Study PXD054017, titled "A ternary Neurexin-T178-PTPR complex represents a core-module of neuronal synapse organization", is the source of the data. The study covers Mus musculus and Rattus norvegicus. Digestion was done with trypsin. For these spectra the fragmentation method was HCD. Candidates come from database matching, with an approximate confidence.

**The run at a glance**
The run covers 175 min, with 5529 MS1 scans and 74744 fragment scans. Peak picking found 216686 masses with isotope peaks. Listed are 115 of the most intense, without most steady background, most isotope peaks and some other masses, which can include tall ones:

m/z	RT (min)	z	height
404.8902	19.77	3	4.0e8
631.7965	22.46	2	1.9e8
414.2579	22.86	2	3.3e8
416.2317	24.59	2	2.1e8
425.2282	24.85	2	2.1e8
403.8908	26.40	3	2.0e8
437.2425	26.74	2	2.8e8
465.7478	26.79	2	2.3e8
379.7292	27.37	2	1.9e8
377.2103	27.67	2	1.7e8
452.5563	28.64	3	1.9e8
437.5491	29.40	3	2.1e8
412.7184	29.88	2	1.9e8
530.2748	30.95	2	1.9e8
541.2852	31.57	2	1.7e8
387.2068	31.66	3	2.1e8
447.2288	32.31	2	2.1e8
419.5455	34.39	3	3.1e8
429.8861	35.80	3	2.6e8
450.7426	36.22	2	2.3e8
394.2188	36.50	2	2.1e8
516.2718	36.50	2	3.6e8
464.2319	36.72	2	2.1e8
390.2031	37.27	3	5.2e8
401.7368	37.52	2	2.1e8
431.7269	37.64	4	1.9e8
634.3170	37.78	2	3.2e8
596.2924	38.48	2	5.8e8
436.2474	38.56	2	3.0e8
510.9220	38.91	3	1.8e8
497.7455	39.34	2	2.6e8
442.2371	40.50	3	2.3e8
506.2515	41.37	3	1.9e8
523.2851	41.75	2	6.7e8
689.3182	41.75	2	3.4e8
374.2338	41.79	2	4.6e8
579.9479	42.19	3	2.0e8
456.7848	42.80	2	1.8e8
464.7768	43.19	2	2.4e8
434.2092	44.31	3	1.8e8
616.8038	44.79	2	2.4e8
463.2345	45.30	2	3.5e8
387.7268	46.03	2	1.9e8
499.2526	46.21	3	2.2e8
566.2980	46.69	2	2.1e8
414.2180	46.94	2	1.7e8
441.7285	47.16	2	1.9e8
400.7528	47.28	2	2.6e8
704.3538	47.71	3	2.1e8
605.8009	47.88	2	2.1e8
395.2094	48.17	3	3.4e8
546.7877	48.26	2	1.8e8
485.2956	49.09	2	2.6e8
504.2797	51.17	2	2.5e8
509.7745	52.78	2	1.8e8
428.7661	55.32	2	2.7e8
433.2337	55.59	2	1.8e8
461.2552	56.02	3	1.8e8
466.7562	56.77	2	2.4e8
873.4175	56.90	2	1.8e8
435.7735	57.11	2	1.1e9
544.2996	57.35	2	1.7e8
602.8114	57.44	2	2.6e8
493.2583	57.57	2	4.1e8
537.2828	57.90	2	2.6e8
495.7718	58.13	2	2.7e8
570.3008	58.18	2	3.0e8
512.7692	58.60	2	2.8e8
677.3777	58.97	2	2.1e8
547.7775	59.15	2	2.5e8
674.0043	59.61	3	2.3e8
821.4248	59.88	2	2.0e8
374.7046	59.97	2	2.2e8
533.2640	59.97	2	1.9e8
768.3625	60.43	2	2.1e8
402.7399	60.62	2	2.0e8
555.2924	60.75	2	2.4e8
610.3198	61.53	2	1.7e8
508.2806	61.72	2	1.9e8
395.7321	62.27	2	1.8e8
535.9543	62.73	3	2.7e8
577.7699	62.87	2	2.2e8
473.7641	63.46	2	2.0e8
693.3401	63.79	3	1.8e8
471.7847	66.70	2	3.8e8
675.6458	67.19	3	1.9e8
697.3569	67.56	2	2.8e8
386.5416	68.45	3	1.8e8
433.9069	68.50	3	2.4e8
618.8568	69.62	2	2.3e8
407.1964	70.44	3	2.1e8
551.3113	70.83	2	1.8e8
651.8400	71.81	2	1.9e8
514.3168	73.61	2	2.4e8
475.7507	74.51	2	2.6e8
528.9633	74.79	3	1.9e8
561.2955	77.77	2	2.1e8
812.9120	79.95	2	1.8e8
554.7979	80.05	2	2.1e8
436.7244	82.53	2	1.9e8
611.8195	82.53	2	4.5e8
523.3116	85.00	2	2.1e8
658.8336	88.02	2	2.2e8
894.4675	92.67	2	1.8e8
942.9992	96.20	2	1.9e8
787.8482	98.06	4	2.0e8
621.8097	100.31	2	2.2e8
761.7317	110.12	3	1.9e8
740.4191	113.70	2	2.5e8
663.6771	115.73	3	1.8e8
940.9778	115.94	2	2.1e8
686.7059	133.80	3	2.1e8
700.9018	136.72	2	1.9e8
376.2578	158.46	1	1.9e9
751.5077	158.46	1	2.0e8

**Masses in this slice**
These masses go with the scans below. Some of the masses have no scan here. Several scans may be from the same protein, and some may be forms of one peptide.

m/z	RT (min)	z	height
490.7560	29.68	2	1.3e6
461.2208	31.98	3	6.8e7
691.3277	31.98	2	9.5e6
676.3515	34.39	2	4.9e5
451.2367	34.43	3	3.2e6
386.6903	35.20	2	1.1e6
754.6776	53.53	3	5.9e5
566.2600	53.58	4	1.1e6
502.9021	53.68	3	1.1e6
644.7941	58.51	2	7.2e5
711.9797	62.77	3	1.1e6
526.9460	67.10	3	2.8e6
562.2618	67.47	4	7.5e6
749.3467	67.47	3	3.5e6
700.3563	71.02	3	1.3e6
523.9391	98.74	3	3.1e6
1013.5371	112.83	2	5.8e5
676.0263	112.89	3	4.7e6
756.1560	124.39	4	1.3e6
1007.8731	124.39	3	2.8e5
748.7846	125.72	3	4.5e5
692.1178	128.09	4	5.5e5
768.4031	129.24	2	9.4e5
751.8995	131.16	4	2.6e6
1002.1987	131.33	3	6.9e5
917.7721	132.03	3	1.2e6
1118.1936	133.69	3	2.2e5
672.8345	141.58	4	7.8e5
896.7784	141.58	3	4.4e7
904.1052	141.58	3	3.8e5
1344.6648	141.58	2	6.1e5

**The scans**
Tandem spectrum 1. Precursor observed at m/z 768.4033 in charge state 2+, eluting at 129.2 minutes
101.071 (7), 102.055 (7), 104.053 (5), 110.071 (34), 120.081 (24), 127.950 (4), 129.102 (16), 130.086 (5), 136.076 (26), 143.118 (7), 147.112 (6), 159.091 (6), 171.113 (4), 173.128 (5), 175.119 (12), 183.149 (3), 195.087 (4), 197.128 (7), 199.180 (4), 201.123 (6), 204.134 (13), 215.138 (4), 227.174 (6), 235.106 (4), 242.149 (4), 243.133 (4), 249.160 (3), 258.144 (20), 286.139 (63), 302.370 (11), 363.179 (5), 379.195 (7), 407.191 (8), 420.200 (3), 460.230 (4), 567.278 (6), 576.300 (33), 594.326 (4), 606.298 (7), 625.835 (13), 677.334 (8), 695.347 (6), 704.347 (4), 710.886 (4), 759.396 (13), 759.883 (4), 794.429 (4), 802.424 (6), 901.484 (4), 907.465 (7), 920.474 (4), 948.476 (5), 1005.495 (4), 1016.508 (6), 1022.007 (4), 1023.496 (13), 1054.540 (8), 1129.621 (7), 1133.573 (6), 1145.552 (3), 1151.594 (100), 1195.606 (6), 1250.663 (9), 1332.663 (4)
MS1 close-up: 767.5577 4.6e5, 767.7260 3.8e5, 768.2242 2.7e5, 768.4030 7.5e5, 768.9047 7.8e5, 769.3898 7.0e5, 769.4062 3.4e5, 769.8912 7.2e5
Fragment ions: no ion series assigned
What it could be: unknown

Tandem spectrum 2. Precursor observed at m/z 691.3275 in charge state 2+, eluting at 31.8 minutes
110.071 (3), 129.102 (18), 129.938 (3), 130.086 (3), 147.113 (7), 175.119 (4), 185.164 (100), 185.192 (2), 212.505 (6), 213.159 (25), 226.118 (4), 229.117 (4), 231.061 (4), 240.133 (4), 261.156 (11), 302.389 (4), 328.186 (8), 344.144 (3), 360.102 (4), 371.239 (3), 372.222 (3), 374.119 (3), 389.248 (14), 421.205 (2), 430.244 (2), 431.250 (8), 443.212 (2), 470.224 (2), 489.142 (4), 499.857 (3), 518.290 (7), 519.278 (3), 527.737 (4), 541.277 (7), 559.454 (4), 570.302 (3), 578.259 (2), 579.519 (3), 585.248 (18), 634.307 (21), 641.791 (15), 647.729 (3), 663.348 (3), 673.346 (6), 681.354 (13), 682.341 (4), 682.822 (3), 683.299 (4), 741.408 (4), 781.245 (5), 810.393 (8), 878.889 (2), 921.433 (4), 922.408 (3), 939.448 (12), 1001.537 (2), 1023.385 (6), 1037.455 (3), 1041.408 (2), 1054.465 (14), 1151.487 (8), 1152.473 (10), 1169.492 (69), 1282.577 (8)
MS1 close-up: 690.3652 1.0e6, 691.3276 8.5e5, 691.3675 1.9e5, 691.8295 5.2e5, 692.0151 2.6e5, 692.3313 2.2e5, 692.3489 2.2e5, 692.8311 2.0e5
Fragment ions: 147.113 y1 +K; 261.156 y2 +N; 389.248 y3 +K; 518.290 y4 +E; 681.354 y5 +Y; 810.393 y6 +E; 470.224 y7 2+ +E; 1054.465 y8 +D; 527.737 y8 2+; 1169.492 y9 +D; 585.248 y9 2+; 1282.577 y10 +I; 641.791 y10 2+; 213.159 b2 +VI; 328.186 b3 +D; 443.212 b4 +D; 129.102 y1-H2O; 130.086 y1-NH3; 371.239 y3-H2O; 372.222 y3-NH3; 663.348 y5-H2O; 921.433 y7-H2O; 922.408 y7-NH3; 1151.487 y9-H2O; 1152.473 y9-NH3; 185.164 a2; 229.117 internal ID; 231.061 internal DD; 344.144 internal IDD; 360.102 internal DDE; 374.119 internal DEE; 421.205 internal YEK; 489.142 internal DDEE
What it could be:
* VIDDEEYEKNK [0.99]

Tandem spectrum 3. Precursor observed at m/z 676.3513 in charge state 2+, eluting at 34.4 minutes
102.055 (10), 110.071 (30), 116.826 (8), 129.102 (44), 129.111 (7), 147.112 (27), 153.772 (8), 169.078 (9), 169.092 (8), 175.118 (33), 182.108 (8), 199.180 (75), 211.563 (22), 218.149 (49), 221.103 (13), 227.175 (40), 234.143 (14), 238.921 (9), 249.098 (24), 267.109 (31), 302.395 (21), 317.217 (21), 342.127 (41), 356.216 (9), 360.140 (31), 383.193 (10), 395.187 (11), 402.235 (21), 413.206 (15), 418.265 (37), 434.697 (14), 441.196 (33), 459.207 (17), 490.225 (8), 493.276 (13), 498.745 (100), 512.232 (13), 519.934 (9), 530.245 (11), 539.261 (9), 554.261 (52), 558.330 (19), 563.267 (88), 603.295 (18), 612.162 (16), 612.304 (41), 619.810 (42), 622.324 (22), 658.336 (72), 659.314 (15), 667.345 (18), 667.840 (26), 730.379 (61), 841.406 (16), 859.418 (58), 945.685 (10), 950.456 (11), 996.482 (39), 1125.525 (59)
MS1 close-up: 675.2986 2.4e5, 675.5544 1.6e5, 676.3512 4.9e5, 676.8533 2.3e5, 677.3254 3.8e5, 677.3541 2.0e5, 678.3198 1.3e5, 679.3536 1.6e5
Fragment ions: 147.112 y1 +K; 234.143 y2 +S; 402.235 y4 +PA; 558.330 y5 +R; 730.379 y7 +GD; 859.418 y8 +E; 996.482 y9 +H; 498.745 y9 2+; 1125.525 y10 +E; 563.267 y10 2+; 619.810 y11 2+ +I; 227.175 b2 +II; 356.216 b3 +E; 493.276 b4 +H; 622.324 b5 +E; 950.456 b8 +GDR; 603.295 b11 2+ +PAS; 129.102 y1-H2O; 841.406 y8-H2O; 490.225 y9-NH3 2+; 554.261 y10-H2O 2+; 199.180 a2; 667.345 parent-H2O 2+; 667.840 parent-NH3 2+; 249.098 internal EH-H2O; 267.109 internal EH; 102.055 E immonium; 110.071 H immonium; 129.111 R immonium
What it could be:
* IIEHEGDRPASK [0.99]

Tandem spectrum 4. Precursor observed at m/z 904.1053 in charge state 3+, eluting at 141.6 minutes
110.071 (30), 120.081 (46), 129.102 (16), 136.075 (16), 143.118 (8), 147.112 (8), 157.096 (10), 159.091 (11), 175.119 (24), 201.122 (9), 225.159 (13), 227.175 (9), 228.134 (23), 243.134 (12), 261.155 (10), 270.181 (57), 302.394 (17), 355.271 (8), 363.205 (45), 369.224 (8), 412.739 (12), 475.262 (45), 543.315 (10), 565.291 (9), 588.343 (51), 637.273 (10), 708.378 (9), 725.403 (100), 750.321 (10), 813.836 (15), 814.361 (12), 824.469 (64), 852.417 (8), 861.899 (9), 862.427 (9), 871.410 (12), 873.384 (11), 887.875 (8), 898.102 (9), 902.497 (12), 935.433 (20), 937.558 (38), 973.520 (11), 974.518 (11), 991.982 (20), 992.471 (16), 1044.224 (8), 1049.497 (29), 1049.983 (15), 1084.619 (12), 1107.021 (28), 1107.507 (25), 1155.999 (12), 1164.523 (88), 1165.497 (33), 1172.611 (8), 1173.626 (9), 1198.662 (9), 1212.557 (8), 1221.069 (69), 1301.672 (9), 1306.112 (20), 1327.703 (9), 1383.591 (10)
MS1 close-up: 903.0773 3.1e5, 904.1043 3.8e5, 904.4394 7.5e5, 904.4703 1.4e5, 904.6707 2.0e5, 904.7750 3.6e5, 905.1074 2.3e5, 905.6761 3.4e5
Fragment ions: 175.119 y1 +R; 475.262 y4 +SNV; 588.343 y5 +L; 725.403 y6 +H; 363.205 y6 2+; 824.469 y7 +V; 412.739 y7 2+; 937.558 y8 +L; 1084.619 y9 +F; 1198.662 y10 +N; 1327.703 y11 +E; 861.899 y14 2+ +EED(na); 935.433 y15 2+ +F; 991.982 y16 2+ +I; 1049.497 y17 2+ +D; 1107.021 y18 2+ +D; 1164.523 y19 2+ +D; 1221.069 y20 2+ +I; 1306.112 y22 2+ +GI; 157.096 b2 +VG; 270.181 b3 +I; 1383.591 b12; 708.378 y6-NH3; 1155.999 y19-NH3 2+; 1212.557 y20-NH3 2+; 129.102 a2; 898.102 parent-H2O 3+; 201.122 internal LS; 227.175 internal II; 261.155 internal IF; 110.071 H immonium; 120.081 F immonium; 992.471 y16 2+ isotope; 1049.983 y17 2+ isotope; 1107.507 y18 2+ isotope
What it could be:
* VGIIDDDIFEEDENFLVHLSNVR and a sodium ion in place of a proton (+21.982 Da), position not fixed by the fragments [0.90]

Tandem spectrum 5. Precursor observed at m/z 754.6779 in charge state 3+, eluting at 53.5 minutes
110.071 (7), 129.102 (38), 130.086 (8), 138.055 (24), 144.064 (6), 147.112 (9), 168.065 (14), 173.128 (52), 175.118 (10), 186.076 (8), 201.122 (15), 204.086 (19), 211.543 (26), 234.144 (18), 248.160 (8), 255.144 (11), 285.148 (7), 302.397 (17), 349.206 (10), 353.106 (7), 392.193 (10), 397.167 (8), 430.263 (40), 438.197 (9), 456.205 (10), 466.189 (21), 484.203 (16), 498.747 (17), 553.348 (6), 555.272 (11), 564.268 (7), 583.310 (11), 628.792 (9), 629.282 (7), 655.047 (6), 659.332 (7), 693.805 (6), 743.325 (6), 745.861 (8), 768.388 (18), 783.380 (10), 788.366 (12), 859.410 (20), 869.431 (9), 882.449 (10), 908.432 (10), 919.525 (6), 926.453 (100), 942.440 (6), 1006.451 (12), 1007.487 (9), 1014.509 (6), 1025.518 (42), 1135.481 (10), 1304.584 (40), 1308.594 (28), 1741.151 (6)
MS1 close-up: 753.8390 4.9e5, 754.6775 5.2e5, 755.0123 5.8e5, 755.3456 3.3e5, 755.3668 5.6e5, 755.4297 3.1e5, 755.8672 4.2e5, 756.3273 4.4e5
Fragment ions: 147.112 y1 +K; 234.144 y2 +S; 430.263 y4 +PV; 659.332 y6 +ND; 788.366 y7 +E; 859.410 y8 +A; 1006.451 y9 +M(ox); 1135.481 y10 +E; 783.380 b7; 392.193 b7 2+; 882.449 b8 +V; 498.747 b9 2+ +N; 564.268 b10 2+ +M; 628.792 b11 2+ +E; 129.102 y1-H2O; 130.086 y1-NH3; 942.440 y9-CH4SO; 555.272 b10-H2O 2+; 110.071 H immonium
What it could be:
* KAVSMHEVNMEM(ox)AENDPVSK [0.99]

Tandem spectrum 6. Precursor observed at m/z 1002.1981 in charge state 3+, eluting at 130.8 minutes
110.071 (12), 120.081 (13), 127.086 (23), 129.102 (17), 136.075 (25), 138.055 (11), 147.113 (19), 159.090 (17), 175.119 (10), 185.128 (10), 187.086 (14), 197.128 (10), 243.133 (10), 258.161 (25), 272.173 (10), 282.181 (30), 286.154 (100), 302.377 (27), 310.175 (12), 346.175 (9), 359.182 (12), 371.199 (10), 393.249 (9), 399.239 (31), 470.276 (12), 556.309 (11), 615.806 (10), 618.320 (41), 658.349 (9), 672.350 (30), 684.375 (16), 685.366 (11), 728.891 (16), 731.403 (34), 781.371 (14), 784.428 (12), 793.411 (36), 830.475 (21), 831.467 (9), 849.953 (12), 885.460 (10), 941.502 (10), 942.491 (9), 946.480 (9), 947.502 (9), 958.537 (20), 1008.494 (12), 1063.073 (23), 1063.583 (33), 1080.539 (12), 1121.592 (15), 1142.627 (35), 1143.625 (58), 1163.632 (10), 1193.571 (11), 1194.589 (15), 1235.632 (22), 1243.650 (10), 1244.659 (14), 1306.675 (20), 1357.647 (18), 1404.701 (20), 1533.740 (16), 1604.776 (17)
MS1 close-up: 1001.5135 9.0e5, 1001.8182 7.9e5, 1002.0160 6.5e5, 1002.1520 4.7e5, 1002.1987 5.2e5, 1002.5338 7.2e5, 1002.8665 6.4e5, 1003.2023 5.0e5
Fragment ions: 147.113 y1 +K; 618.320 y5; 830.475 y7 +VL; 958.537 y8 +Q; 1121.592 y9 +Y; 1235.632 y10 +N; 1306.675 y11 +A; 615.806 b10 2+; 672.350 b11 2+ +L; 728.891 b12 2+ +I; 793.411 b13 2+ +E; 849.953 b14 2+ +L; 885.460 b15 2+ +A; 942.491 b16 2+ +N; 129.102 y1-H2O; 941.502 y8-NH3; 359.182 b3-H2O; 110.071 H immonium; 136.075 Y immonium; 831.467 y7 isotope
What it could be:
* (pyro)-QKHPEKEIEQLIELANYQVLSQQQK [0.99]
Likely interfering peptide: VWLAEC(cam)TPVYVQYFVK (2+, m/z 1001.51): 286.154 b2; 393.249 y3; 399.239 b3; 470.276 b4; 556.309 y4; 684.375 y5; 1142.627 y9

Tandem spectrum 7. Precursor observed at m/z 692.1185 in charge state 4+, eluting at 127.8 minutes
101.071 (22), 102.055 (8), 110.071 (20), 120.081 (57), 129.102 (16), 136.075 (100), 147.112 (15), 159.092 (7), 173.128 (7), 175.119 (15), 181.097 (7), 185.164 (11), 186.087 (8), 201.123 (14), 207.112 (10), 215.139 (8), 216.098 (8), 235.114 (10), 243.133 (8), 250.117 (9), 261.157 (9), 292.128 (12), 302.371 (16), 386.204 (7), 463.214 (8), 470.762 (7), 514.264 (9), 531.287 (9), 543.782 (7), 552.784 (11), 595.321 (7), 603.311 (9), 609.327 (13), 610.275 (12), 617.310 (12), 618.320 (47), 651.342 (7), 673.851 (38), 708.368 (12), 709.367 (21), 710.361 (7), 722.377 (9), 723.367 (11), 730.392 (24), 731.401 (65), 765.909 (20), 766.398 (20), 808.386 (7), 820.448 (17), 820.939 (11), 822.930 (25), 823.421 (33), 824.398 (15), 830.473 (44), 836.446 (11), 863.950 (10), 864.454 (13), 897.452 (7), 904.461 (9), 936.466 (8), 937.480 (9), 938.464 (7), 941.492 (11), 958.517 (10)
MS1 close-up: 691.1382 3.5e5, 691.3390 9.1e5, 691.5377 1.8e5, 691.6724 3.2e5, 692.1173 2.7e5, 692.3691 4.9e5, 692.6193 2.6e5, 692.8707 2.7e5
Against scan 6, the neutral mass is about 239.13 Da lighter. The peaks in common include scan 6's y1, y5 and y7. Moved by the same mass, divided by the ion's charge: scan 6's b11 2+ to 552.784 (b9 2+ here), b12 2+ to 609.327 (b10 2+ here), b13 2+ to 673.851 (b11 2+ here), b14 2+ to 730.392 (b12 2+ here), b15 2+ to 765.909 (b13 2+ here).
Fragment ions: 147.112 y1 +K; 531.287 y4 +QQQ; 618.320 y5 +S; 731.401 y6 +L; 830.473 y7 +V; 552.784 b9 2+; 609.327 b10 2+ +I; 673.851 b11 2+ +E; 730.392 b12 2+ +L; 765.909 b13 2+ +A; 822.930 b14 2+ +N; 904.461 b15 2+ +Y; 603.311 b15 3+; 129.102 y1-H2O; 386.204 y3-NH3; 514.264 y4-NH3; 941.492 y8-NH3; 470.762 y8-H2O 2+; 543.782 b9-H2O 2+; 173.128 internal LS-CO; 186.087 internal AN; 201.123 internal LS; 215.139 internal EI-CO; 216.098 internal SQ; 243.133 internal EI; 292.128 internal YQ; 101.071 Q immonium; 102.055 E immonium; 110.071 H immonium; 136.075 Y immonium; 766.398 b13 2+ isotope; 823.421 b14 2+ isotope
What it could be:
* HPEKEIEQLIELANYQVLSQQQK [0.99]

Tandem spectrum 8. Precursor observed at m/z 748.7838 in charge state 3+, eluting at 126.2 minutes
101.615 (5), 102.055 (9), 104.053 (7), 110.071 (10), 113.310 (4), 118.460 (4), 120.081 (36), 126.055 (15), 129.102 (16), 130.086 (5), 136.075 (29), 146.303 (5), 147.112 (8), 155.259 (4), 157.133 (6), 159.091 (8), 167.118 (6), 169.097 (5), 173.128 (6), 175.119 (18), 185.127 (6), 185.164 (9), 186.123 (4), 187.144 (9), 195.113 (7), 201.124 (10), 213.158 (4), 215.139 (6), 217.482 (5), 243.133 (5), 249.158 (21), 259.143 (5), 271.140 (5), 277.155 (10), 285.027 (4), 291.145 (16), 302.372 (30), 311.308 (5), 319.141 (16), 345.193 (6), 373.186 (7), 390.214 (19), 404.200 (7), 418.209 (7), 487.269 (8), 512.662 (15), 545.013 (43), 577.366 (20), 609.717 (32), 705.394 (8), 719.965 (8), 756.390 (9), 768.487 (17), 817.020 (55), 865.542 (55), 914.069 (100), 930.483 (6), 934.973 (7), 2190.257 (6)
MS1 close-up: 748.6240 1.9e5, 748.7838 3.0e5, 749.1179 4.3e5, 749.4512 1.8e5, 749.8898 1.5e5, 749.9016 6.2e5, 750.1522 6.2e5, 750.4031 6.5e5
Fragment ions: 175.119 y1 +R; 719.965 y13 2+; 768.487 y14 2+ +P; 817.020 y15 2+ +P; 865.542 y16 2+ +P; 914.069 y17 2+ +P; 271.140 b4; 418.209 b5 +F; 129.102 a2; 186.123 a3; 390.214 a5; 319.141 internal GGGF; 120.081 F immonium
What it could be:
* VGGGFPPPPPARPPPVLLPLLR [0.90]

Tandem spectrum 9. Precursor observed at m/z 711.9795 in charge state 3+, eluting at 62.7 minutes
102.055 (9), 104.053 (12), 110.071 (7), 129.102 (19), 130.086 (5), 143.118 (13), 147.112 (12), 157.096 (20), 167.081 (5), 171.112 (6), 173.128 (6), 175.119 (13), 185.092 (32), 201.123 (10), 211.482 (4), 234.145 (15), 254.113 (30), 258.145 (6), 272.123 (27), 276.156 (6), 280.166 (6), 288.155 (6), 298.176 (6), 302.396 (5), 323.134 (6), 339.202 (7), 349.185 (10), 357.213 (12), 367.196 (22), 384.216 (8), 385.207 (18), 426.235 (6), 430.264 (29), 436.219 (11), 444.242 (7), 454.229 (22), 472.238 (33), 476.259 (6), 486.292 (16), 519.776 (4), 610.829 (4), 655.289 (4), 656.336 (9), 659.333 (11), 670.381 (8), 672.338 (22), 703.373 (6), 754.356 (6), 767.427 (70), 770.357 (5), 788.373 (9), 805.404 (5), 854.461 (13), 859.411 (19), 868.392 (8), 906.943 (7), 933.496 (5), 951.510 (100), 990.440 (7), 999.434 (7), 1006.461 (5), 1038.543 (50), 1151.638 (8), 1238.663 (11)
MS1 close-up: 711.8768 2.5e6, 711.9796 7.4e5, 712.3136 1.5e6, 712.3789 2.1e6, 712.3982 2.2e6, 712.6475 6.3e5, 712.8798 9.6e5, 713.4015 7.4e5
Relative to scan 5, the neutral mass is about 128.10 Da lighter. The peaks in common include that scan's y1, y2, y4, y6, y7, y8 and y9. Moved by the same mass: that scan's b7 to 655.289 (b6 here), b8 to 754.356 (b7 here).
Fragment ions: 147.112 y1 +K; 234.145 y2 +S; 430.264 y4 +PV; 659.333 y6 +ND; 788.373 y7 +E; 859.411 y8 +A; 1006.461 y9 +M(ox); 171.112 b2 +AV; 258.145 b3 +S; 655.289 b6 +MHE; 754.356 b7 +V; 868.392 b8 +N; 999.434 b9 +M; 129.102 y1-H2O; 130.086 y1-NH3; 770.357 y7-H2O; 143.118 a2; 102.055 E immonium; 104.053 M immonium; 110.071 H immonium
What it could be:
* AVSMHEVNMEM(ox)AENDPVSK [0.80]
* AVSMHEVNM(ox)EMAENDPVSK [0.15]
The doubt is over which residue is modified.
Likely interfering peptide: SPSLSPSPPSPIEK (2+, m/z 711.88): 185.092 b2; 272.123 b3; 276.156 y2; 385.207 b4; 472.238 b5; 486.292 y4; 670.381 y6; 767.427 y7; 854.461 y8; 951.510 y9; 1038.543 y10; 1151.638 y11; 1238.663 y12

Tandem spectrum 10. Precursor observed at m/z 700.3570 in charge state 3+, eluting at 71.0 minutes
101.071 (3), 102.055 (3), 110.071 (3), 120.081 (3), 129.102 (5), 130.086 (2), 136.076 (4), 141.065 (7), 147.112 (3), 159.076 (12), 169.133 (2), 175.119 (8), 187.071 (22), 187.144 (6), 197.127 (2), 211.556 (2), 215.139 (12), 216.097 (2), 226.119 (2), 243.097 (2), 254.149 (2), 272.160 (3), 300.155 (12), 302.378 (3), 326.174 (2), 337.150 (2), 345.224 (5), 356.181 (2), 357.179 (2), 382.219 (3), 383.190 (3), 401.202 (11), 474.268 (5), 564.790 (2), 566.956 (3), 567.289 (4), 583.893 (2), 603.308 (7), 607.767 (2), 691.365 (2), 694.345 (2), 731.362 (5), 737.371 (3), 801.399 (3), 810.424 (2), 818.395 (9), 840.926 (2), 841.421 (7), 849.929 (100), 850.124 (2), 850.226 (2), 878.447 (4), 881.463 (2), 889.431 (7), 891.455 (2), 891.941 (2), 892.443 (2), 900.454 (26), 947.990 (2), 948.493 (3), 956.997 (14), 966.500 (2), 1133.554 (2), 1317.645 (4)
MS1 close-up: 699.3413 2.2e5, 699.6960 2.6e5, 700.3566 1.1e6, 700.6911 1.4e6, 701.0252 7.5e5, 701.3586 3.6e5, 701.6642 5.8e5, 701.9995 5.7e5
Fragment ions: 175.119 y1 +R; 345.224 y3 +GL; 474.268 y4 +E; 603.308 y5 +E; 731.362 y6 +Q; 818.395 y7 +S; 889.431 y8 +A; 1133.554 y10 +PF; 567.289 y10 2+; 1317.645 y12 +PS; 737.371 y13 2+ +R; 801.399 y14 2+ +Q; 849.929 y15 2+ +P; 900.454 y16 2+ +T; 956.997 y17 2+ +L; 187.071 b2 +GE; 300.155 b3 +L; 401.202 b4 +T; 966.500 b9; 357.179 y6-H2O 2+; 840.926 y15-H2O 2+; 841.421 y15-NH3 2+; 891.455 y16-H2O 2+; 891.941 y16-NH3 2+; 947.990 y17-H2O 2+; 383.190 b4-H2O; 948.493 b9-H2O; 159.076 a2; 272.160 a3; 694.345 parent-H2O 3+; 187.144 internal LT-CO; 197.127 internal LT-H2O; 215.139 internal LT; 216.097 internal SQ; 226.119 internal PQ; 382.219 internal PQR; 101.071 Q immonium; 102.055 E immonium; 120.081 F immonium; 892.443 y16-NH3 2+ isotope
What it could be:
* GELTPQRPSPFASQEEGLR [0.99]

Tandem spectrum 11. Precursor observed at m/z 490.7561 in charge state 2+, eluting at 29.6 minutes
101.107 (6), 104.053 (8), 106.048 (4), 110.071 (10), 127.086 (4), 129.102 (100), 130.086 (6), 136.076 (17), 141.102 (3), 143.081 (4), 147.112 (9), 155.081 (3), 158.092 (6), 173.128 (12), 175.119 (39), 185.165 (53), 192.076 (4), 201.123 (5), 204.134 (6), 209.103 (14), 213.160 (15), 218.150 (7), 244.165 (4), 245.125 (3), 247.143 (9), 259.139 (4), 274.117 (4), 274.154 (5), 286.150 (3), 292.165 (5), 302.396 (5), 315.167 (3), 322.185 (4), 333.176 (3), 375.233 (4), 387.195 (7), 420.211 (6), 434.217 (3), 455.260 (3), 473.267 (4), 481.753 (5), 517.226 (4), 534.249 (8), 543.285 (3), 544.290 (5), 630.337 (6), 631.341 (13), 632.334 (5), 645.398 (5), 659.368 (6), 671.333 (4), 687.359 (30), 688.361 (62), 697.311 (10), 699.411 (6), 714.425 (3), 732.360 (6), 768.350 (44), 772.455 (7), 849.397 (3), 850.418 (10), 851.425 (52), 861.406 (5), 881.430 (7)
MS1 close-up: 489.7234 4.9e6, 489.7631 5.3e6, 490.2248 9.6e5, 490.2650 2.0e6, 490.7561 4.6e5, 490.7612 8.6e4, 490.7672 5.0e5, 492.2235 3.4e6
Fragment ions: 147.112 y1 +K; 204.134 y2 +G; 333.176 y3 +E; 420.211 y4 +S; 534.249 y5 +N; 697.311 y6 +Y; 768.350 y7 +A; 881.430 y8 +I; 213.160 b2 +VI; 129.102 y1-H2O; 130.086 y1-NH3; 315.167 y3-H2O; 517.226 y5-NH3; 543.285 b5-H2O; 185.165 a2; 481.753 parent-H2O 2+; 101.107 K immonium; 136.076 Y immonium
What it could be:
* VIAYNSEGK [0.99]

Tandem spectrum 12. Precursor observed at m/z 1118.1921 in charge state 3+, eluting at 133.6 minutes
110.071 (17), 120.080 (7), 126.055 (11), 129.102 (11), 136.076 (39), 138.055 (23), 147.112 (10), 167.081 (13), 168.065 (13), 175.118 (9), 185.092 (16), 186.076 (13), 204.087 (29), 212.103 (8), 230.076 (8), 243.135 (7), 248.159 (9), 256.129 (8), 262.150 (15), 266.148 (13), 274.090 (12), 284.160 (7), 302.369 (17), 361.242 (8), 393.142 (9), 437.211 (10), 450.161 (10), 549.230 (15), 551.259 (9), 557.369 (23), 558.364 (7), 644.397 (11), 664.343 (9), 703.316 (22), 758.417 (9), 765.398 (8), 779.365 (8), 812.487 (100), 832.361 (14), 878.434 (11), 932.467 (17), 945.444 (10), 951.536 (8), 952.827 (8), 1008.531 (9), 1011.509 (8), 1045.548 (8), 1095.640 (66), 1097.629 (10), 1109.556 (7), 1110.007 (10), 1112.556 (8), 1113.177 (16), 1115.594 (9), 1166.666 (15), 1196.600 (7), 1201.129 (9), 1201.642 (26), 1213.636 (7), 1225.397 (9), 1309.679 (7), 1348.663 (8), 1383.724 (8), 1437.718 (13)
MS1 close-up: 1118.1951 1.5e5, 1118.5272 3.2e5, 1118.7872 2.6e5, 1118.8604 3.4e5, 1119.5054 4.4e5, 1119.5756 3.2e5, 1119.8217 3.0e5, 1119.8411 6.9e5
Fragment ions: 147.112 y1 +K; 248.159 y2 +T; 361.242 y3 +L; 557.369 y5 +PV; 644.397 y6 +S; 812.487 y8 +PA; 1095.640 y11 +PSV; 1166.666 y12 +A; 1383.724 y14 +GC(cam); 230.076 b2 +ND; 393.142 b3 +Y; 450.161 b4 +G; 549.230 b5 +V; 129.102 y1-H2O; 1309.679 y13-NH3; 256.129 internal APS; 266.148 internal PSV-H2O; 284.160 internal PSV; 120.080 F immonium; 136.076 Y immonium; 558.364 y5 isotope
What it could be:
* NDYGVSDFSEEVLYYTSGC(cam)APSVPASPVLTK [0.90]

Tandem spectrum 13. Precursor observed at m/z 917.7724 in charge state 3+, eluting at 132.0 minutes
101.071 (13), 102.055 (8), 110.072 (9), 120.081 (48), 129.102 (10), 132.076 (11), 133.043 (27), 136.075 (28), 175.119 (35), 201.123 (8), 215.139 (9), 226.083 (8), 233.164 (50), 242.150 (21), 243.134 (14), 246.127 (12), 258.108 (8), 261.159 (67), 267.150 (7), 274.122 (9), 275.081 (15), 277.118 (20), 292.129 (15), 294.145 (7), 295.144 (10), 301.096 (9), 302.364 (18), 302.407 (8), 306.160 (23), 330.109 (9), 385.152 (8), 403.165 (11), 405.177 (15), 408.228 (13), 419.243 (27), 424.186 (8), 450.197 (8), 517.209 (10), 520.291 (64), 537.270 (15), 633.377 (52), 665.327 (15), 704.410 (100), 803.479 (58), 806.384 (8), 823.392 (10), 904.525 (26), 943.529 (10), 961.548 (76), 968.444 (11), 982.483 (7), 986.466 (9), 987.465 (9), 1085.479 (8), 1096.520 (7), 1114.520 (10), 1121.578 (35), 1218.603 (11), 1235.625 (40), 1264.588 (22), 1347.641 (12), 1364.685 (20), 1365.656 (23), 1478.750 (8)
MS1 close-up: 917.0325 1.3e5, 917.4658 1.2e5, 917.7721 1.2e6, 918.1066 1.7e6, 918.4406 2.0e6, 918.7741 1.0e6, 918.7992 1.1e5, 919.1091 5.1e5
Fragment ions: 175.119 y1 +R; 306.160 y2 +M; 419.243 y3 +I; 520.291 y4 +T; 633.377 y5 +L; 704.410 y6 +A; 803.479 y7 +V; 904.525 y8 +T; 961.548 y9 +G; 1121.578 y10 +C(cam); 1235.625 y11 +N; 261.159 b2 +IF; 408.228 b3 +F; 537.270 b4 +E; 665.327 b5 +Q; 823.392 b7 +GT; 986.466 b8 +Y; 1114.520 b9 +Q; 943.529 y9-H2O; 1218.603 y11-NH3; 1347.641 y12-NH3; 968.444 b8-H2O; 1096.520 b9-H2O; 233.164 a2; 201.123 internal TV; 215.139 internal LT; 243.134 internal LE; 246.127 internal C(cam)L-CO; 258.108 internal EQ; 267.150 internal FF-CO; 274.122 internal C(cam)L; 275.081 internal NC(cam); 277.118 internal FE; 292.129 internal YQ; 295.144 internal FF; 385.152 internal C(cam)LE-H2O; 403.165 internal C(cam)LE; 405.177 internal FEQ; 424.186 internal FFE; 450.197 internal QGTY; 517.209 internal C(cam)LEN; 101.071 Q immonium; 102.055 E immonium; 120.081 F immonium; 133.043 C(cam) immonium; 136.075 Y immonium; 987.465 b8 isotope
What it could be:
* IFFEQGTYQC(cam)LENC(cam)GTVALTIMR [0.99]

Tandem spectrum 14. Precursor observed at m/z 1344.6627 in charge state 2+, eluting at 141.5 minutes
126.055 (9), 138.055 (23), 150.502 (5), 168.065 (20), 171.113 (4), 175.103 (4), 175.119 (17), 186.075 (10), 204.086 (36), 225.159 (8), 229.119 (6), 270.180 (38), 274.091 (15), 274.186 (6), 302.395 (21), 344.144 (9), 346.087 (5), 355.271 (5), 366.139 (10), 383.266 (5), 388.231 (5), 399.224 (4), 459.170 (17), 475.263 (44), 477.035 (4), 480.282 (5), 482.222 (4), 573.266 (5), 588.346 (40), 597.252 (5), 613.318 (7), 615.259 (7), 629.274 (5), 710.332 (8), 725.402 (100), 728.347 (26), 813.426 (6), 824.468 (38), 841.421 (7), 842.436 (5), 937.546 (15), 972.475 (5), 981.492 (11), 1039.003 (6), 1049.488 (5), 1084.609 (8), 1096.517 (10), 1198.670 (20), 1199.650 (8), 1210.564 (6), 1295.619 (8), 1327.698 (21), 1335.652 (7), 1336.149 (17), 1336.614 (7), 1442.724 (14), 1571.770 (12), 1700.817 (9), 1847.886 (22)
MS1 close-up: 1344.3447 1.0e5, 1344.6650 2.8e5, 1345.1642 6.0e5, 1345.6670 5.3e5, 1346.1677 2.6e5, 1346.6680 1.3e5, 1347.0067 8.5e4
Relative to scan 4, this peptide measures about 21.98 Da lighter. The peaks in common include scan 4's y4, y5, y6, y7, y8, y9, y10 and y11.
Fragment ions: 175.119 y1 +R; 274.186 y2 +V; 388.231 y3 +N; 475.263 y4 +S; 588.346 y5 +L; 725.402 y6 +H; 824.468 y7 +V; 937.546 y8 +L; 1084.609 y9 +F; 1198.670 y10 +N; 1327.698 y11 +E; 1442.724 y12 +D; 1571.770 y13 +E; 1700.817 y14 +E; 1847.886 y15 +F; 270.180 b3 +VGI; 383.266 b4 +I; 613.318 b6 +DD; 728.347 b7 +D; 841.421 b8 +I; 972.475 y16-NH3 2+; 480.282 b5-H2O; 710.332 b7-H2O; 355.271 a4; 813.426 a8; 1335.652 parent-H2O 2+; 1336.149 parent-NH3 2+; 171.113 internal GI; 229.119 internal ID; 344.144 internal IDD; 346.087 internal DDD; 399.224 internal GIID; 459.170 internal IDDD; 842.436 b8 isotope
What it could be:
* VGIIDDDIFEEDENFLVHLSNVR [0.99]

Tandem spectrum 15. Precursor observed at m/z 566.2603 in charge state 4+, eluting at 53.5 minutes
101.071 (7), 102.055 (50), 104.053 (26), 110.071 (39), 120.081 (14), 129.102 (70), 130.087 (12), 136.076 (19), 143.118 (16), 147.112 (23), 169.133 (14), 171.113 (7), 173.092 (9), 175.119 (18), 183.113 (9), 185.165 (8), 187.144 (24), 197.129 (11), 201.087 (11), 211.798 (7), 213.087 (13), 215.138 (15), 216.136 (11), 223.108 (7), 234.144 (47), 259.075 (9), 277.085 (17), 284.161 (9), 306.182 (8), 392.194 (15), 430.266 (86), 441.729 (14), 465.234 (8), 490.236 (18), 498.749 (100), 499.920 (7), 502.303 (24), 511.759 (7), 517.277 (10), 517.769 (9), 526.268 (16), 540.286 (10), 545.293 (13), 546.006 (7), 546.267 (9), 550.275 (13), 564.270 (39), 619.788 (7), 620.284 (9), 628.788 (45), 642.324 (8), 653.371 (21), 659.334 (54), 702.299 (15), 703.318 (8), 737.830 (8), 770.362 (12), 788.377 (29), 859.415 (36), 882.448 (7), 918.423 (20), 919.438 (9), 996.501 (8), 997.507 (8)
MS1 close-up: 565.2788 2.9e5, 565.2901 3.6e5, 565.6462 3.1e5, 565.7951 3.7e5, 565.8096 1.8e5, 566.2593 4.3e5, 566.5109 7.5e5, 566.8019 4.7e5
Same neutral mass as scan 5, in a different charge state and at about the same time. Shared peaks include scan 5's b10 2+, b11 2+, y1, y2, y4, y6, y7 and y8.
Fragment ions: 147.112 y1 +K; 234.144 y2 +S; 430.266 y4 +PV; 545.293 y5 +D; 659.334 y6 +N; 788.377 y7 +E; 859.415 y8 +A; 517.277 b5; 392.194 b7 2+ +HE; 882.448 b8 +V; 441.729 b8 2+; 996.501 b9 +N; 498.749 b9 2+; 564.270 b10 2+ +M; 628.788 b11 2+ +E; 737.830 b13 2+ +M(ox)A; 129.102 y1-H2O; 130.087 y1-NH3; 216.136 y2-H2O; 770.362 y7-H2O; 183.113 b2-NH3; 490.236 b9-NH3 2+; 619.788 b11-H2O 2+; 143.118 internal AV-CO; 169.133 internal PV-CO; 171.113 internal AV; 173.092 internal AE-CO; 197.129 internal PV; 201.087 internal AE; 213.087 internal DP; 259.075 internal EM(ox)-H2O; 277.085 internal EM(ox); 284.161 internal PVS; 102.055 E immonium; 104.053 M immonium; 110.071 H immonium; 620.284 b11-H2O 2+ isotope; 997.507 b9 isotope
What it could be:
* KAVSMHEVNMEM(ox)AENDPVSK [0.95]

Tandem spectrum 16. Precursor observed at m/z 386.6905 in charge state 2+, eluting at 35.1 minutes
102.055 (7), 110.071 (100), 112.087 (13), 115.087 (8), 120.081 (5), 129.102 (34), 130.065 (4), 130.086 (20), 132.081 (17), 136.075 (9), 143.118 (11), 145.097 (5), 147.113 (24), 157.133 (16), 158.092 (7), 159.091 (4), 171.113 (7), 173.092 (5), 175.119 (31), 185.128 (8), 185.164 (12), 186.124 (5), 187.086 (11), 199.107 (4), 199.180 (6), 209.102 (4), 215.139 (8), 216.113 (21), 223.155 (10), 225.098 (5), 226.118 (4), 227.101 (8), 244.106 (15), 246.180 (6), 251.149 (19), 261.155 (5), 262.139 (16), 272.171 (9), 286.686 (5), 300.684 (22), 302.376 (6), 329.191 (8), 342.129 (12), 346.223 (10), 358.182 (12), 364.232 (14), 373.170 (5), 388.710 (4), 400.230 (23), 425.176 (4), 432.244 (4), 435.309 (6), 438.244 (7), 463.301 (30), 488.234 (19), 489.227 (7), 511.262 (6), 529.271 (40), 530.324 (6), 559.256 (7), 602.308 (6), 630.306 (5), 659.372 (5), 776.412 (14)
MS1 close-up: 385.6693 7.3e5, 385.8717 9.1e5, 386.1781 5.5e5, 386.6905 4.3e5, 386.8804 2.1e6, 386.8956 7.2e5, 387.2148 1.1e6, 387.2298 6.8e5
Fragment ions: 175.119 y1 +R; 272.171 y2 +P; 329.191 y3 +G; 400.230 y4 +A; 529.271 y5 +E; 358.182 y6 2+ +W; 244.106 b2 +GW; 158.092 y1-NH3; 511.262 y5-H2O; 216.113 a2; 226.118 internal AGP; 102.055 E immonium; 112.087 R-NH3 immonium; 159.091 W immonium
What it could be:
* GWEAGPR [0.99]

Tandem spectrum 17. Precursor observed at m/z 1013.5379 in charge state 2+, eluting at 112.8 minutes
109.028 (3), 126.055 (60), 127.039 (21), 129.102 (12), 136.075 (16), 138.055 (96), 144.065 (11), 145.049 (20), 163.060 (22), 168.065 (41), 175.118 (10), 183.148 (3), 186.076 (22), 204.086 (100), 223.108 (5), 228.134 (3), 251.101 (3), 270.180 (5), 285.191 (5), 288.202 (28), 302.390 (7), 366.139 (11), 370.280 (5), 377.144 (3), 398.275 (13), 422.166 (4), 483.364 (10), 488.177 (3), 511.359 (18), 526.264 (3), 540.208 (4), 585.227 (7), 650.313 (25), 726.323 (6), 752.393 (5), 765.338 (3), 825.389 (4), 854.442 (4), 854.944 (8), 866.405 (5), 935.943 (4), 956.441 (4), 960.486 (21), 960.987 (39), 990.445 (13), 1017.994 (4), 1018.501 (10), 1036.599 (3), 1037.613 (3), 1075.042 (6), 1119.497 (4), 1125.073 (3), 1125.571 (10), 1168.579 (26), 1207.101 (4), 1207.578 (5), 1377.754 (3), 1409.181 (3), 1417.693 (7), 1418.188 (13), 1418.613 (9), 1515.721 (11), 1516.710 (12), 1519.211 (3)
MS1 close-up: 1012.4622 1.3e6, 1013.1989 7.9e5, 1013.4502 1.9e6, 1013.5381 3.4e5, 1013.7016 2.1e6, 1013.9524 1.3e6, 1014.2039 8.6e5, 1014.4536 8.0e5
Fragment ions: 650.313 y6; 765.338 y7 +D; 990.445 y9 +PQ; 1119.497 y10 +E; 1515.721 y13 +PIW; 285.191 b3 +KGV; 398.275 b4 +I; 511.359 b5 +L; 1036.599 b9; 854.442 b15 2+; 129.102 y1-H2O; 370.280 a4; 483.364 a5; 1037.613 b9 isotope; 1516.710 y13 isotope
What it could be:
* KGVILPIWEPQDPSFGDK [0.90]

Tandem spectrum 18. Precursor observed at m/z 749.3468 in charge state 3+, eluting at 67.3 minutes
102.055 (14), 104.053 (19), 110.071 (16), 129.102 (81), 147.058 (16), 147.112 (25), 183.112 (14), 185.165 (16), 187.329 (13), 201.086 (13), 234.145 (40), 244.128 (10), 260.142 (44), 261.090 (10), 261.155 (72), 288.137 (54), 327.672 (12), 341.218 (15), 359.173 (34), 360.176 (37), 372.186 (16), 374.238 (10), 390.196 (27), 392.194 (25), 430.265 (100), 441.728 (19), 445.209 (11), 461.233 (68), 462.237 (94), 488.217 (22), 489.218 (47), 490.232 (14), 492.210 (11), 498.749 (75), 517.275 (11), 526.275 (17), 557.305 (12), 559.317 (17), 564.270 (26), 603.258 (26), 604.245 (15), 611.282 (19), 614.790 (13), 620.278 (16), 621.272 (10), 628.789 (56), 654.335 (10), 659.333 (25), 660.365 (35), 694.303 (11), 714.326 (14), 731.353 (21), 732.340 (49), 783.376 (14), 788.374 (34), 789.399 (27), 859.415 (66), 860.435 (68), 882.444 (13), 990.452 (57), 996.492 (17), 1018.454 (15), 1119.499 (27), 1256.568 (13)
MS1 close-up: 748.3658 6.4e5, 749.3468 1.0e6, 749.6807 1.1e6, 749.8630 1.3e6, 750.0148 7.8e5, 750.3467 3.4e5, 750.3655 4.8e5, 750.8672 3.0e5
Compared with scan 5, the neutral mass is about 15.99 Da lighter. Recurring here: scan 5's b10 2+, b11 2+, y1, y2, y4, y6, y7 and y8. Moved by the same mass: scan 5's y9 to 990.452, y10 to 1119.499.
Fragment ions: 147.112 y1 +K; 234.145 y2 +S; 430.265 y4 +PV; 659.333 y6 +ND; 788.374 y7 +E; 859.415 y8 +A; 990.452 y9 +M; 1119.499 y10 +E; 517.275 b5; 654.335 b6 +H; 327.672 b6 2+; 783.376 b7 +E; 392.194 b7 2+; 882.444 b8 +V; 441.728 b8 2+; 996.492 b9 +N; 498.749 b9 2+; 564.270 b10 2+ +M; 1256.568 b11 +E; 628.789 b11 2+; 694.303 b12 2+ +M; 129.102 y1-H2O; 183.112 b2-NH3; 490.232 b9-NH3 2+; 620.278 b11-NH3 2+; 201.086 internal AE; 261.090 internal ME; 102.055 E immonium; 104.053 M immonium; 110.071 H immonium
What it could be:
* KAVSMHEVNMEMAENDPVSK [0.99]

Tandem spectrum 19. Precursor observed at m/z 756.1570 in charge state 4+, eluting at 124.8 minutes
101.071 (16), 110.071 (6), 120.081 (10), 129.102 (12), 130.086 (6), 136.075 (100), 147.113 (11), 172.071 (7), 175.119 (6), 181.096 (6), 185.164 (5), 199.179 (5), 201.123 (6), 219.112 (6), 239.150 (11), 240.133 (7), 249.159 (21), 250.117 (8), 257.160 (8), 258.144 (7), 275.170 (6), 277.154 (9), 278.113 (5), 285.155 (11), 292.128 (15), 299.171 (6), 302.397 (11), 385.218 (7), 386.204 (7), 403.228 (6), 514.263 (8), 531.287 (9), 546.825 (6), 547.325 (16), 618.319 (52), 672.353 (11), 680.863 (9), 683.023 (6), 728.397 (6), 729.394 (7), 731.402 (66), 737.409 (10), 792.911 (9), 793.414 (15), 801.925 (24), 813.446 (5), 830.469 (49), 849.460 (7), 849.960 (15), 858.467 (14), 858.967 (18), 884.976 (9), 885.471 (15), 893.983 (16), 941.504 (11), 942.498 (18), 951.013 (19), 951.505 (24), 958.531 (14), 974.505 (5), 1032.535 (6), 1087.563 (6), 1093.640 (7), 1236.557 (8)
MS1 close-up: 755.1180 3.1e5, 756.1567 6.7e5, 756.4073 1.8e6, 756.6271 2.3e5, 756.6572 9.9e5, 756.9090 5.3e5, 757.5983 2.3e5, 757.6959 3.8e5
Against scan 6, this peptide measures about 17.03 Da heavier. Recurring here: that scan's y1, y5, y7 and y8. Moved by the same mass, divided by the ion's charge: scan 6's b11 2+ to 680.863, b12 2+ to 737.409, b13 2+ to 801.925, b14 2+ to 858.467, b15 2+ to 893.983.
Fragment ions: 147.113 y1 +K; 275.170 y2 +Q; 403.228 y3 +Q; 531.287 y4 +Q; 618.319 y5 +S; 731.402 y6 +L; 830.469 y7 +V; 958.531 y8 +Q; 257.160 b2 +QK; 680.863 b11 2+; 737.409 b12 2+ +I; 801.925 b13 2+ +E; 858.467 b14 2+ +L; 893.983 b15 2+ +A; 951.013 b16 2+ +N; 1032.535 b17 2+ +Y; 129.102 y1-H2O; 130.086 y1-NH3; 258.144 y2-NH3; 385.218 y3-H2O; 386.204 y3-NH3; 514.263 y4-NH3; 813.446 y7-NH3; 941.504 y8-NH3; 239.150 b2-H2O; 240.133 b2-NH3; 120.081 b2-H2O 2+; 672.353 b11-NH3 2+; 728.397 b12-H2O 2+; 792.911 b13-H2O 2+; 793.414 b13-NH3 2+; 849.460 b14-H2O 2+; 849.960 b14-NH3 2+; 884.976 b15-H2O 2+; 885.471 b15-NH3 2+; 942.498 b16-NH3 2+; 1087.563 b18-H2O 2+; 101.071 a1; 201.123 internal LS; 250.117 internal NY-CO; 278.113 internal NY; 292.128 internal YQ; 299.171 internal LAN; 110.071 H immonium; 136.075 Y immonium; 858.967 b14 2+ isotope; 951.505 b16 2+ isotope
What it could be:
* QKHPEKEIEQLIELANYQVLSQQQK [0.99]

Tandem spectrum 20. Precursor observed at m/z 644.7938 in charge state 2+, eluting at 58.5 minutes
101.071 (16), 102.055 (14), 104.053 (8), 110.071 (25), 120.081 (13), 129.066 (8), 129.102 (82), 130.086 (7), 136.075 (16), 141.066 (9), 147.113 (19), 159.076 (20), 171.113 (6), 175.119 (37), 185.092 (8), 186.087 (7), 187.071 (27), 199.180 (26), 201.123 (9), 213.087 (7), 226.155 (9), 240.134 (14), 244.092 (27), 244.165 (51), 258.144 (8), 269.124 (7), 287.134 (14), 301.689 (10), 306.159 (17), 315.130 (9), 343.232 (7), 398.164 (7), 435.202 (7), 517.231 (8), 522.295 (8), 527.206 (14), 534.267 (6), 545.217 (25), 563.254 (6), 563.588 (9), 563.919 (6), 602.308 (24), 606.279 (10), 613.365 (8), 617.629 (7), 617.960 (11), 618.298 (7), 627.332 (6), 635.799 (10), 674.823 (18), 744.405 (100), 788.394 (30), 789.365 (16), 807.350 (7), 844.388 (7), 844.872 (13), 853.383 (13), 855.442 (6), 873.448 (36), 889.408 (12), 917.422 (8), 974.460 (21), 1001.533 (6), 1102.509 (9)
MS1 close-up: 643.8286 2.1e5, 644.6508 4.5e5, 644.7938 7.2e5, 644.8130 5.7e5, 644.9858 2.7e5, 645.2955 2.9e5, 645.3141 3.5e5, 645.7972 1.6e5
Fragment ions: 147.113 y1 +K; 244.165 y2 +P; 343.232 y3 +V; 602.308 y6 +GSD; 788.394 y7 +W; 917.422 y8 +E; 974.460 y9 +G; 1102.509 y11 +GA; 187.071 b2 +GE; 244.092 b3 +G; 315.130 b4 +A; 129.102 y1-H2O; 130.086 y1-NH3; 226.155 y2-H2O; 159.076 a2; 287.134 a4; 186.087 internal GAG; 102.055 E immonium
What it could be:
* GEGAGEWGSDVPK [0.99]

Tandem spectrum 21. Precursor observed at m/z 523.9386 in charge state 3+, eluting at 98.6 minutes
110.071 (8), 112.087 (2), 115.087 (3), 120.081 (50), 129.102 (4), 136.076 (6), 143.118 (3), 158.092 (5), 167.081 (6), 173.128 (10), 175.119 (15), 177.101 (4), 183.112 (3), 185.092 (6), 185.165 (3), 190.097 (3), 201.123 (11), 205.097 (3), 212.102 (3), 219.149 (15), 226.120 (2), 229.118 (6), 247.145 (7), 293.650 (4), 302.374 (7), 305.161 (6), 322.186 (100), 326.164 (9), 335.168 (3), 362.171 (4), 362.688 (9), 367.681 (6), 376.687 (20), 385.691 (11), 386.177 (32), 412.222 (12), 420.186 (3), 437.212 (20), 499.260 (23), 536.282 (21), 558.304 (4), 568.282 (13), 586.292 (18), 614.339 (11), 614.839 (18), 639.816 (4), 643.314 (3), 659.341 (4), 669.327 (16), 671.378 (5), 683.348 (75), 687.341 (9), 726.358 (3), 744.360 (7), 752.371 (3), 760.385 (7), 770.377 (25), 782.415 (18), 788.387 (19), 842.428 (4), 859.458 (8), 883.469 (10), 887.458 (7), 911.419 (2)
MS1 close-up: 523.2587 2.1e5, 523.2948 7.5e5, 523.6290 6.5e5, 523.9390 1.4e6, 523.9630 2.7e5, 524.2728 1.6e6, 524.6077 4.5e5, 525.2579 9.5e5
Fragment ions: 175.119 y1 +R; 322.186 y2 +F; 437.212 y3 +D; 536.282 y4 +V; 683.348 y5 +F; 782.415 y6 +V; 883.469 y7 +T; 386.177 b4; 499.260 b5 +L; 586.292 b6 +S; 293.650 b6 2+; 687.341 b7 +T; 788.387 b8 +T; 887.458 b9 +V; 158.092 y1-NH3; 305.161 y2-NH3; 420.186 y3-NH3; 568.282 b6-H2O; 669.327 b7-H2O; 335.168 b7-H2O 2+; 770.377 b8-H2O; 385.691 b8-H2O 2+; 558.304 a6; 659.341 a7; 760.385 a8; 859.458 a9; 173.128 internal LS-CO; 183.112 internal LS-H2O; 201.123 internal LS; 219.149 internal VF-CO; 229.118 internal DL; 247.145 internal VF; 362.171 internal FVD; 112.087 R-NH3 immonium; 120.081 F immonium
What it could be:
* RGGDLSTTVFVDFR [0.99]

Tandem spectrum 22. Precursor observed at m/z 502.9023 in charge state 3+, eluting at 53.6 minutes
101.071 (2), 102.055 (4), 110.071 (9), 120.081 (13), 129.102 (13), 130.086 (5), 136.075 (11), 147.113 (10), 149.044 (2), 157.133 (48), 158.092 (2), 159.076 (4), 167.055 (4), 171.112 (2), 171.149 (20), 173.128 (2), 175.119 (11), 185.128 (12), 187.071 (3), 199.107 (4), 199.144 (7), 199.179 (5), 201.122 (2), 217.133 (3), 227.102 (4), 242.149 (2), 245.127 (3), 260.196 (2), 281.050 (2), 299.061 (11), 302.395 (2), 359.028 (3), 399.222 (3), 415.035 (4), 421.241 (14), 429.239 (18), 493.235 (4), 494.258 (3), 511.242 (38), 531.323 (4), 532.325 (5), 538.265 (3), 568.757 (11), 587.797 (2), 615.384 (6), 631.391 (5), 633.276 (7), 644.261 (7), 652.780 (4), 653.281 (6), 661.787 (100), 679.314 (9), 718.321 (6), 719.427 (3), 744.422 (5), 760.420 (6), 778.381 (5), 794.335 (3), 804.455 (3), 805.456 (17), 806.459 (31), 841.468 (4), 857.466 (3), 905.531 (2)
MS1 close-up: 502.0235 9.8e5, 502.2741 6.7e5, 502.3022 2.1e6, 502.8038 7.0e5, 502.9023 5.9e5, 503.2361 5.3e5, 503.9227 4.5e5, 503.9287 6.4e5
Fragment ions: 175.119 y1 +R; 493.235 y5; 679.314 y6 +W; 794.335 y7 +D; 511.242 y9 2+ +AR; 568.757 y10 2+ +D; 633.276 y11 2+ +E; 661.787 y12 2+ +G; 185.128 b2 +AL; 242.149 b3 +G; 158.092 y1-NH3; 245.127 y2-NH3; 652.780 y12-H2O 2+; 653.281 y12-NH3 2+; 157.133 a2; 159.076 internal GE-CO; 171.112 internal LG; 187.071 internal GE; 102.055 E immonium
What it could be:
* ALGEDARDWGSSSR [0.99]

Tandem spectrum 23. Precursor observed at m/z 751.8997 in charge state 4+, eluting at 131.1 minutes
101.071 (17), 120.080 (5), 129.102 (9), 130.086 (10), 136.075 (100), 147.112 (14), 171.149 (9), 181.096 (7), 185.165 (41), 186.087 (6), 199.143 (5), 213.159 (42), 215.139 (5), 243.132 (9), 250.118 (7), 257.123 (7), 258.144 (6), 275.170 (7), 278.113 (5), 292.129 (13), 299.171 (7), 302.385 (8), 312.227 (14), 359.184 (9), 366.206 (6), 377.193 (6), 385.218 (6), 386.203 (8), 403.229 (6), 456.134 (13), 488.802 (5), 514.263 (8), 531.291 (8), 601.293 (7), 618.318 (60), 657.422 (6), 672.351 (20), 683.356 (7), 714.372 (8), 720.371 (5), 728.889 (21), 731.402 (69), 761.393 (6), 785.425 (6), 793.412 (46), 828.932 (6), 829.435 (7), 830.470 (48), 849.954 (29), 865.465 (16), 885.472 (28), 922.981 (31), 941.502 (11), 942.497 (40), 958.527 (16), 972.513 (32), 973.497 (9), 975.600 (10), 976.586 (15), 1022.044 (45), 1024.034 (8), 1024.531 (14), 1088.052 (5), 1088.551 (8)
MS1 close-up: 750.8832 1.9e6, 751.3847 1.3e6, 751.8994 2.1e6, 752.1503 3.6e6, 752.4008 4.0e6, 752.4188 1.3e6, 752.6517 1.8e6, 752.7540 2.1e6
Same neutral mass as scan 6, at another charge and at about the same time. The peaks in common include scan 6's b13 2+, b14 2+, b15 2+, b16 2+, y1, y5, y7 and y8.
Fragment ions: 147.112 y1 +K; 275.170 y2 +Q; 403.229 y3 +Q; 531.291 y4 +Q; 618.318 y5 +S; 830.470 y7 +VL; 958.527 y8 +Q; 377.193 b3 +(pyro)-QKH; 973.497 b8; 672.351 b11 2+ +EQL; 728.889 b12 2+ +I; 793.412 b13 2+ +E; 849.954 b14 2+ +L; 885.472 b15 2+ +A; 942.497 b16 2+ +N; 1024.034 b17 2+ +Y; 1088.052 b18 2+ +Q; 129.102 y1-H2O; 130.086 y1-NH3; 258.144 y2-NH3; 385.218 y3-H2O; 386.203 y3-NH3; 514.263 y4-NH3; 601.293 y5-NH3; 941.502 y8-NH3; 359.184 b3-H2O; 720.371 b12-NH3 2+; 185.165 internal VL-CO; 186.087 internal AN; 213.159 internal VL; 215.139 internal EI-CO; 243.132 internal EI; 250.118 internal NY-CO; 257.123 internal QQ; 278.113 internal NY; 292.129 internal YQ; 299.171 internal LAN; 101.071 Q immonium; 136.075 Y immonium; 1024.531 b17 2+ isotope; 1088.551 b18 2+ isotope
What it could be:
* (pyro)-QKHPEKEIEQLIELANYQVLSQQQK [0.99]

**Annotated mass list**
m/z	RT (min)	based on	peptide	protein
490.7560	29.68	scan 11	VIAYNSEGK	Fndc3a
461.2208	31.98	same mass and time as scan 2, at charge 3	VIDDEEYEKNK	Slc8a1
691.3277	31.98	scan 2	VIDDEEYEKNK	Slc8a1
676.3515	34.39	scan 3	IIEHEGDRPASK	Slc8a1
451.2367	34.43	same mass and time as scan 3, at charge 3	IIEHEGDRPASK	Slc8a1
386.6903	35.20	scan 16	GWEAGPR	Lmtk3
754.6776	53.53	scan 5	KAVSMHEVNMEM(ox)AENDPVSK	Slc8a1
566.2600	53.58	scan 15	KAVSMHEVNMEM(ox)AENDPVSK	Slc8a1
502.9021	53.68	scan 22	ALGEDARDWGSSSR	Lmtk3
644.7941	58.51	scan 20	GEGAGEWGSDVPK	Lmtk3
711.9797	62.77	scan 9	AVSMHEVNMEM(ox)AENDPVSK (site uncertain)	Slc8a1
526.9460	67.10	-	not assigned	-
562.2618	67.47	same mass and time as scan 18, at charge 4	KAVSMHEVNMEMAENDPVSK	Slc8a1
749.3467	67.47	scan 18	KAVSMHEVNMEMAENDPVSK	Slc8a1
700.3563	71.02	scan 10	GELTPQRPSPFASQEEGLR	Lmtk3
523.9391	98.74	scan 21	RGGDLSTTVFVDFR	Slc8a1
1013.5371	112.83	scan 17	KGVILPIWEPQDPSFGDK	Slc8a1
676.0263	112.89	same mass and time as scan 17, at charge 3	KGVILPIWEPQDPSFGDK	Slc8a1
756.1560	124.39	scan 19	QKHPEKEIEQLIELANYQVLSQQQK	Slc8a1
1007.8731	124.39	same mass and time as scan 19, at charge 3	QKHPEKEIEQLIELANYQVLSQQQK	Slc8a1
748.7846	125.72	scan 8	VGGGFPPPPPARPPPVLLPLLR	Lmtk3
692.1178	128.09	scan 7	HPEKEIEQLIELANYQVLSQQQK	Slc8a1
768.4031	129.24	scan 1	not assigned	-
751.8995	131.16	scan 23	(pyro)-QKHPEKEIEQLIELANYQVLSQQQK	Slc8a1
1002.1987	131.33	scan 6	(pyro)-QKHPEKEIEQLIELANYQVLSQQQK	Slc8a1
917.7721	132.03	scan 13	IFFEQGTYQC(cam)LENC(cam)GTVALTIMR	Slc8a1
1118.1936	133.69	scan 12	NDYGVSDFSEEVLYYTSGC(cam)APSVPASPVLTK	Fndc3a
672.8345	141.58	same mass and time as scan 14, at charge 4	VGIIDDDIFEEDENFLVHLSNVR	Slc8a1
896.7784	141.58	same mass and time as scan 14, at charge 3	VGIIDDDIFEEDENFLVHLSNVR	Slc8a1
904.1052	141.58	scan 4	VGIIDDDIFEEDENFLVHLSNVR and a sodium ion in place of a proton (+21.982 Da), position not fixed by the fragments	Slc8a1
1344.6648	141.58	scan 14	VGIIDDDIFEEDENFLVHLSNVR	Slc8a1

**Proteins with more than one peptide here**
- Scans 2, 3, 4, 5, 6, 7, 9, 13, 14, 15, 17, 18, 19, 21 and 23: 10 peptides of Sodium/calcium exchanger 1 (Slc8a1, P70414). These scans cover residues 54-71, 272-283, 332-356, 386-442, 474-496 and 607-617 of its 970 residues.
- Scans 8, 10, 16, 20 and 22: 5 peptides of non-specific serine/threonine protein kinase (Lmtk3, A0A3B2WCD2). These scans cover residues 911-923, 954-967, 1022-1028, 1323-1344 and 1367-1385 of its 1446 residues.
- Scans 11 and 12: 2 peptides of Fibronectin type-III domain-containing protein 3A (Fndc3a, Q8BX90). These scans cover residues 447-477 and 540-548 of its 1198 residues.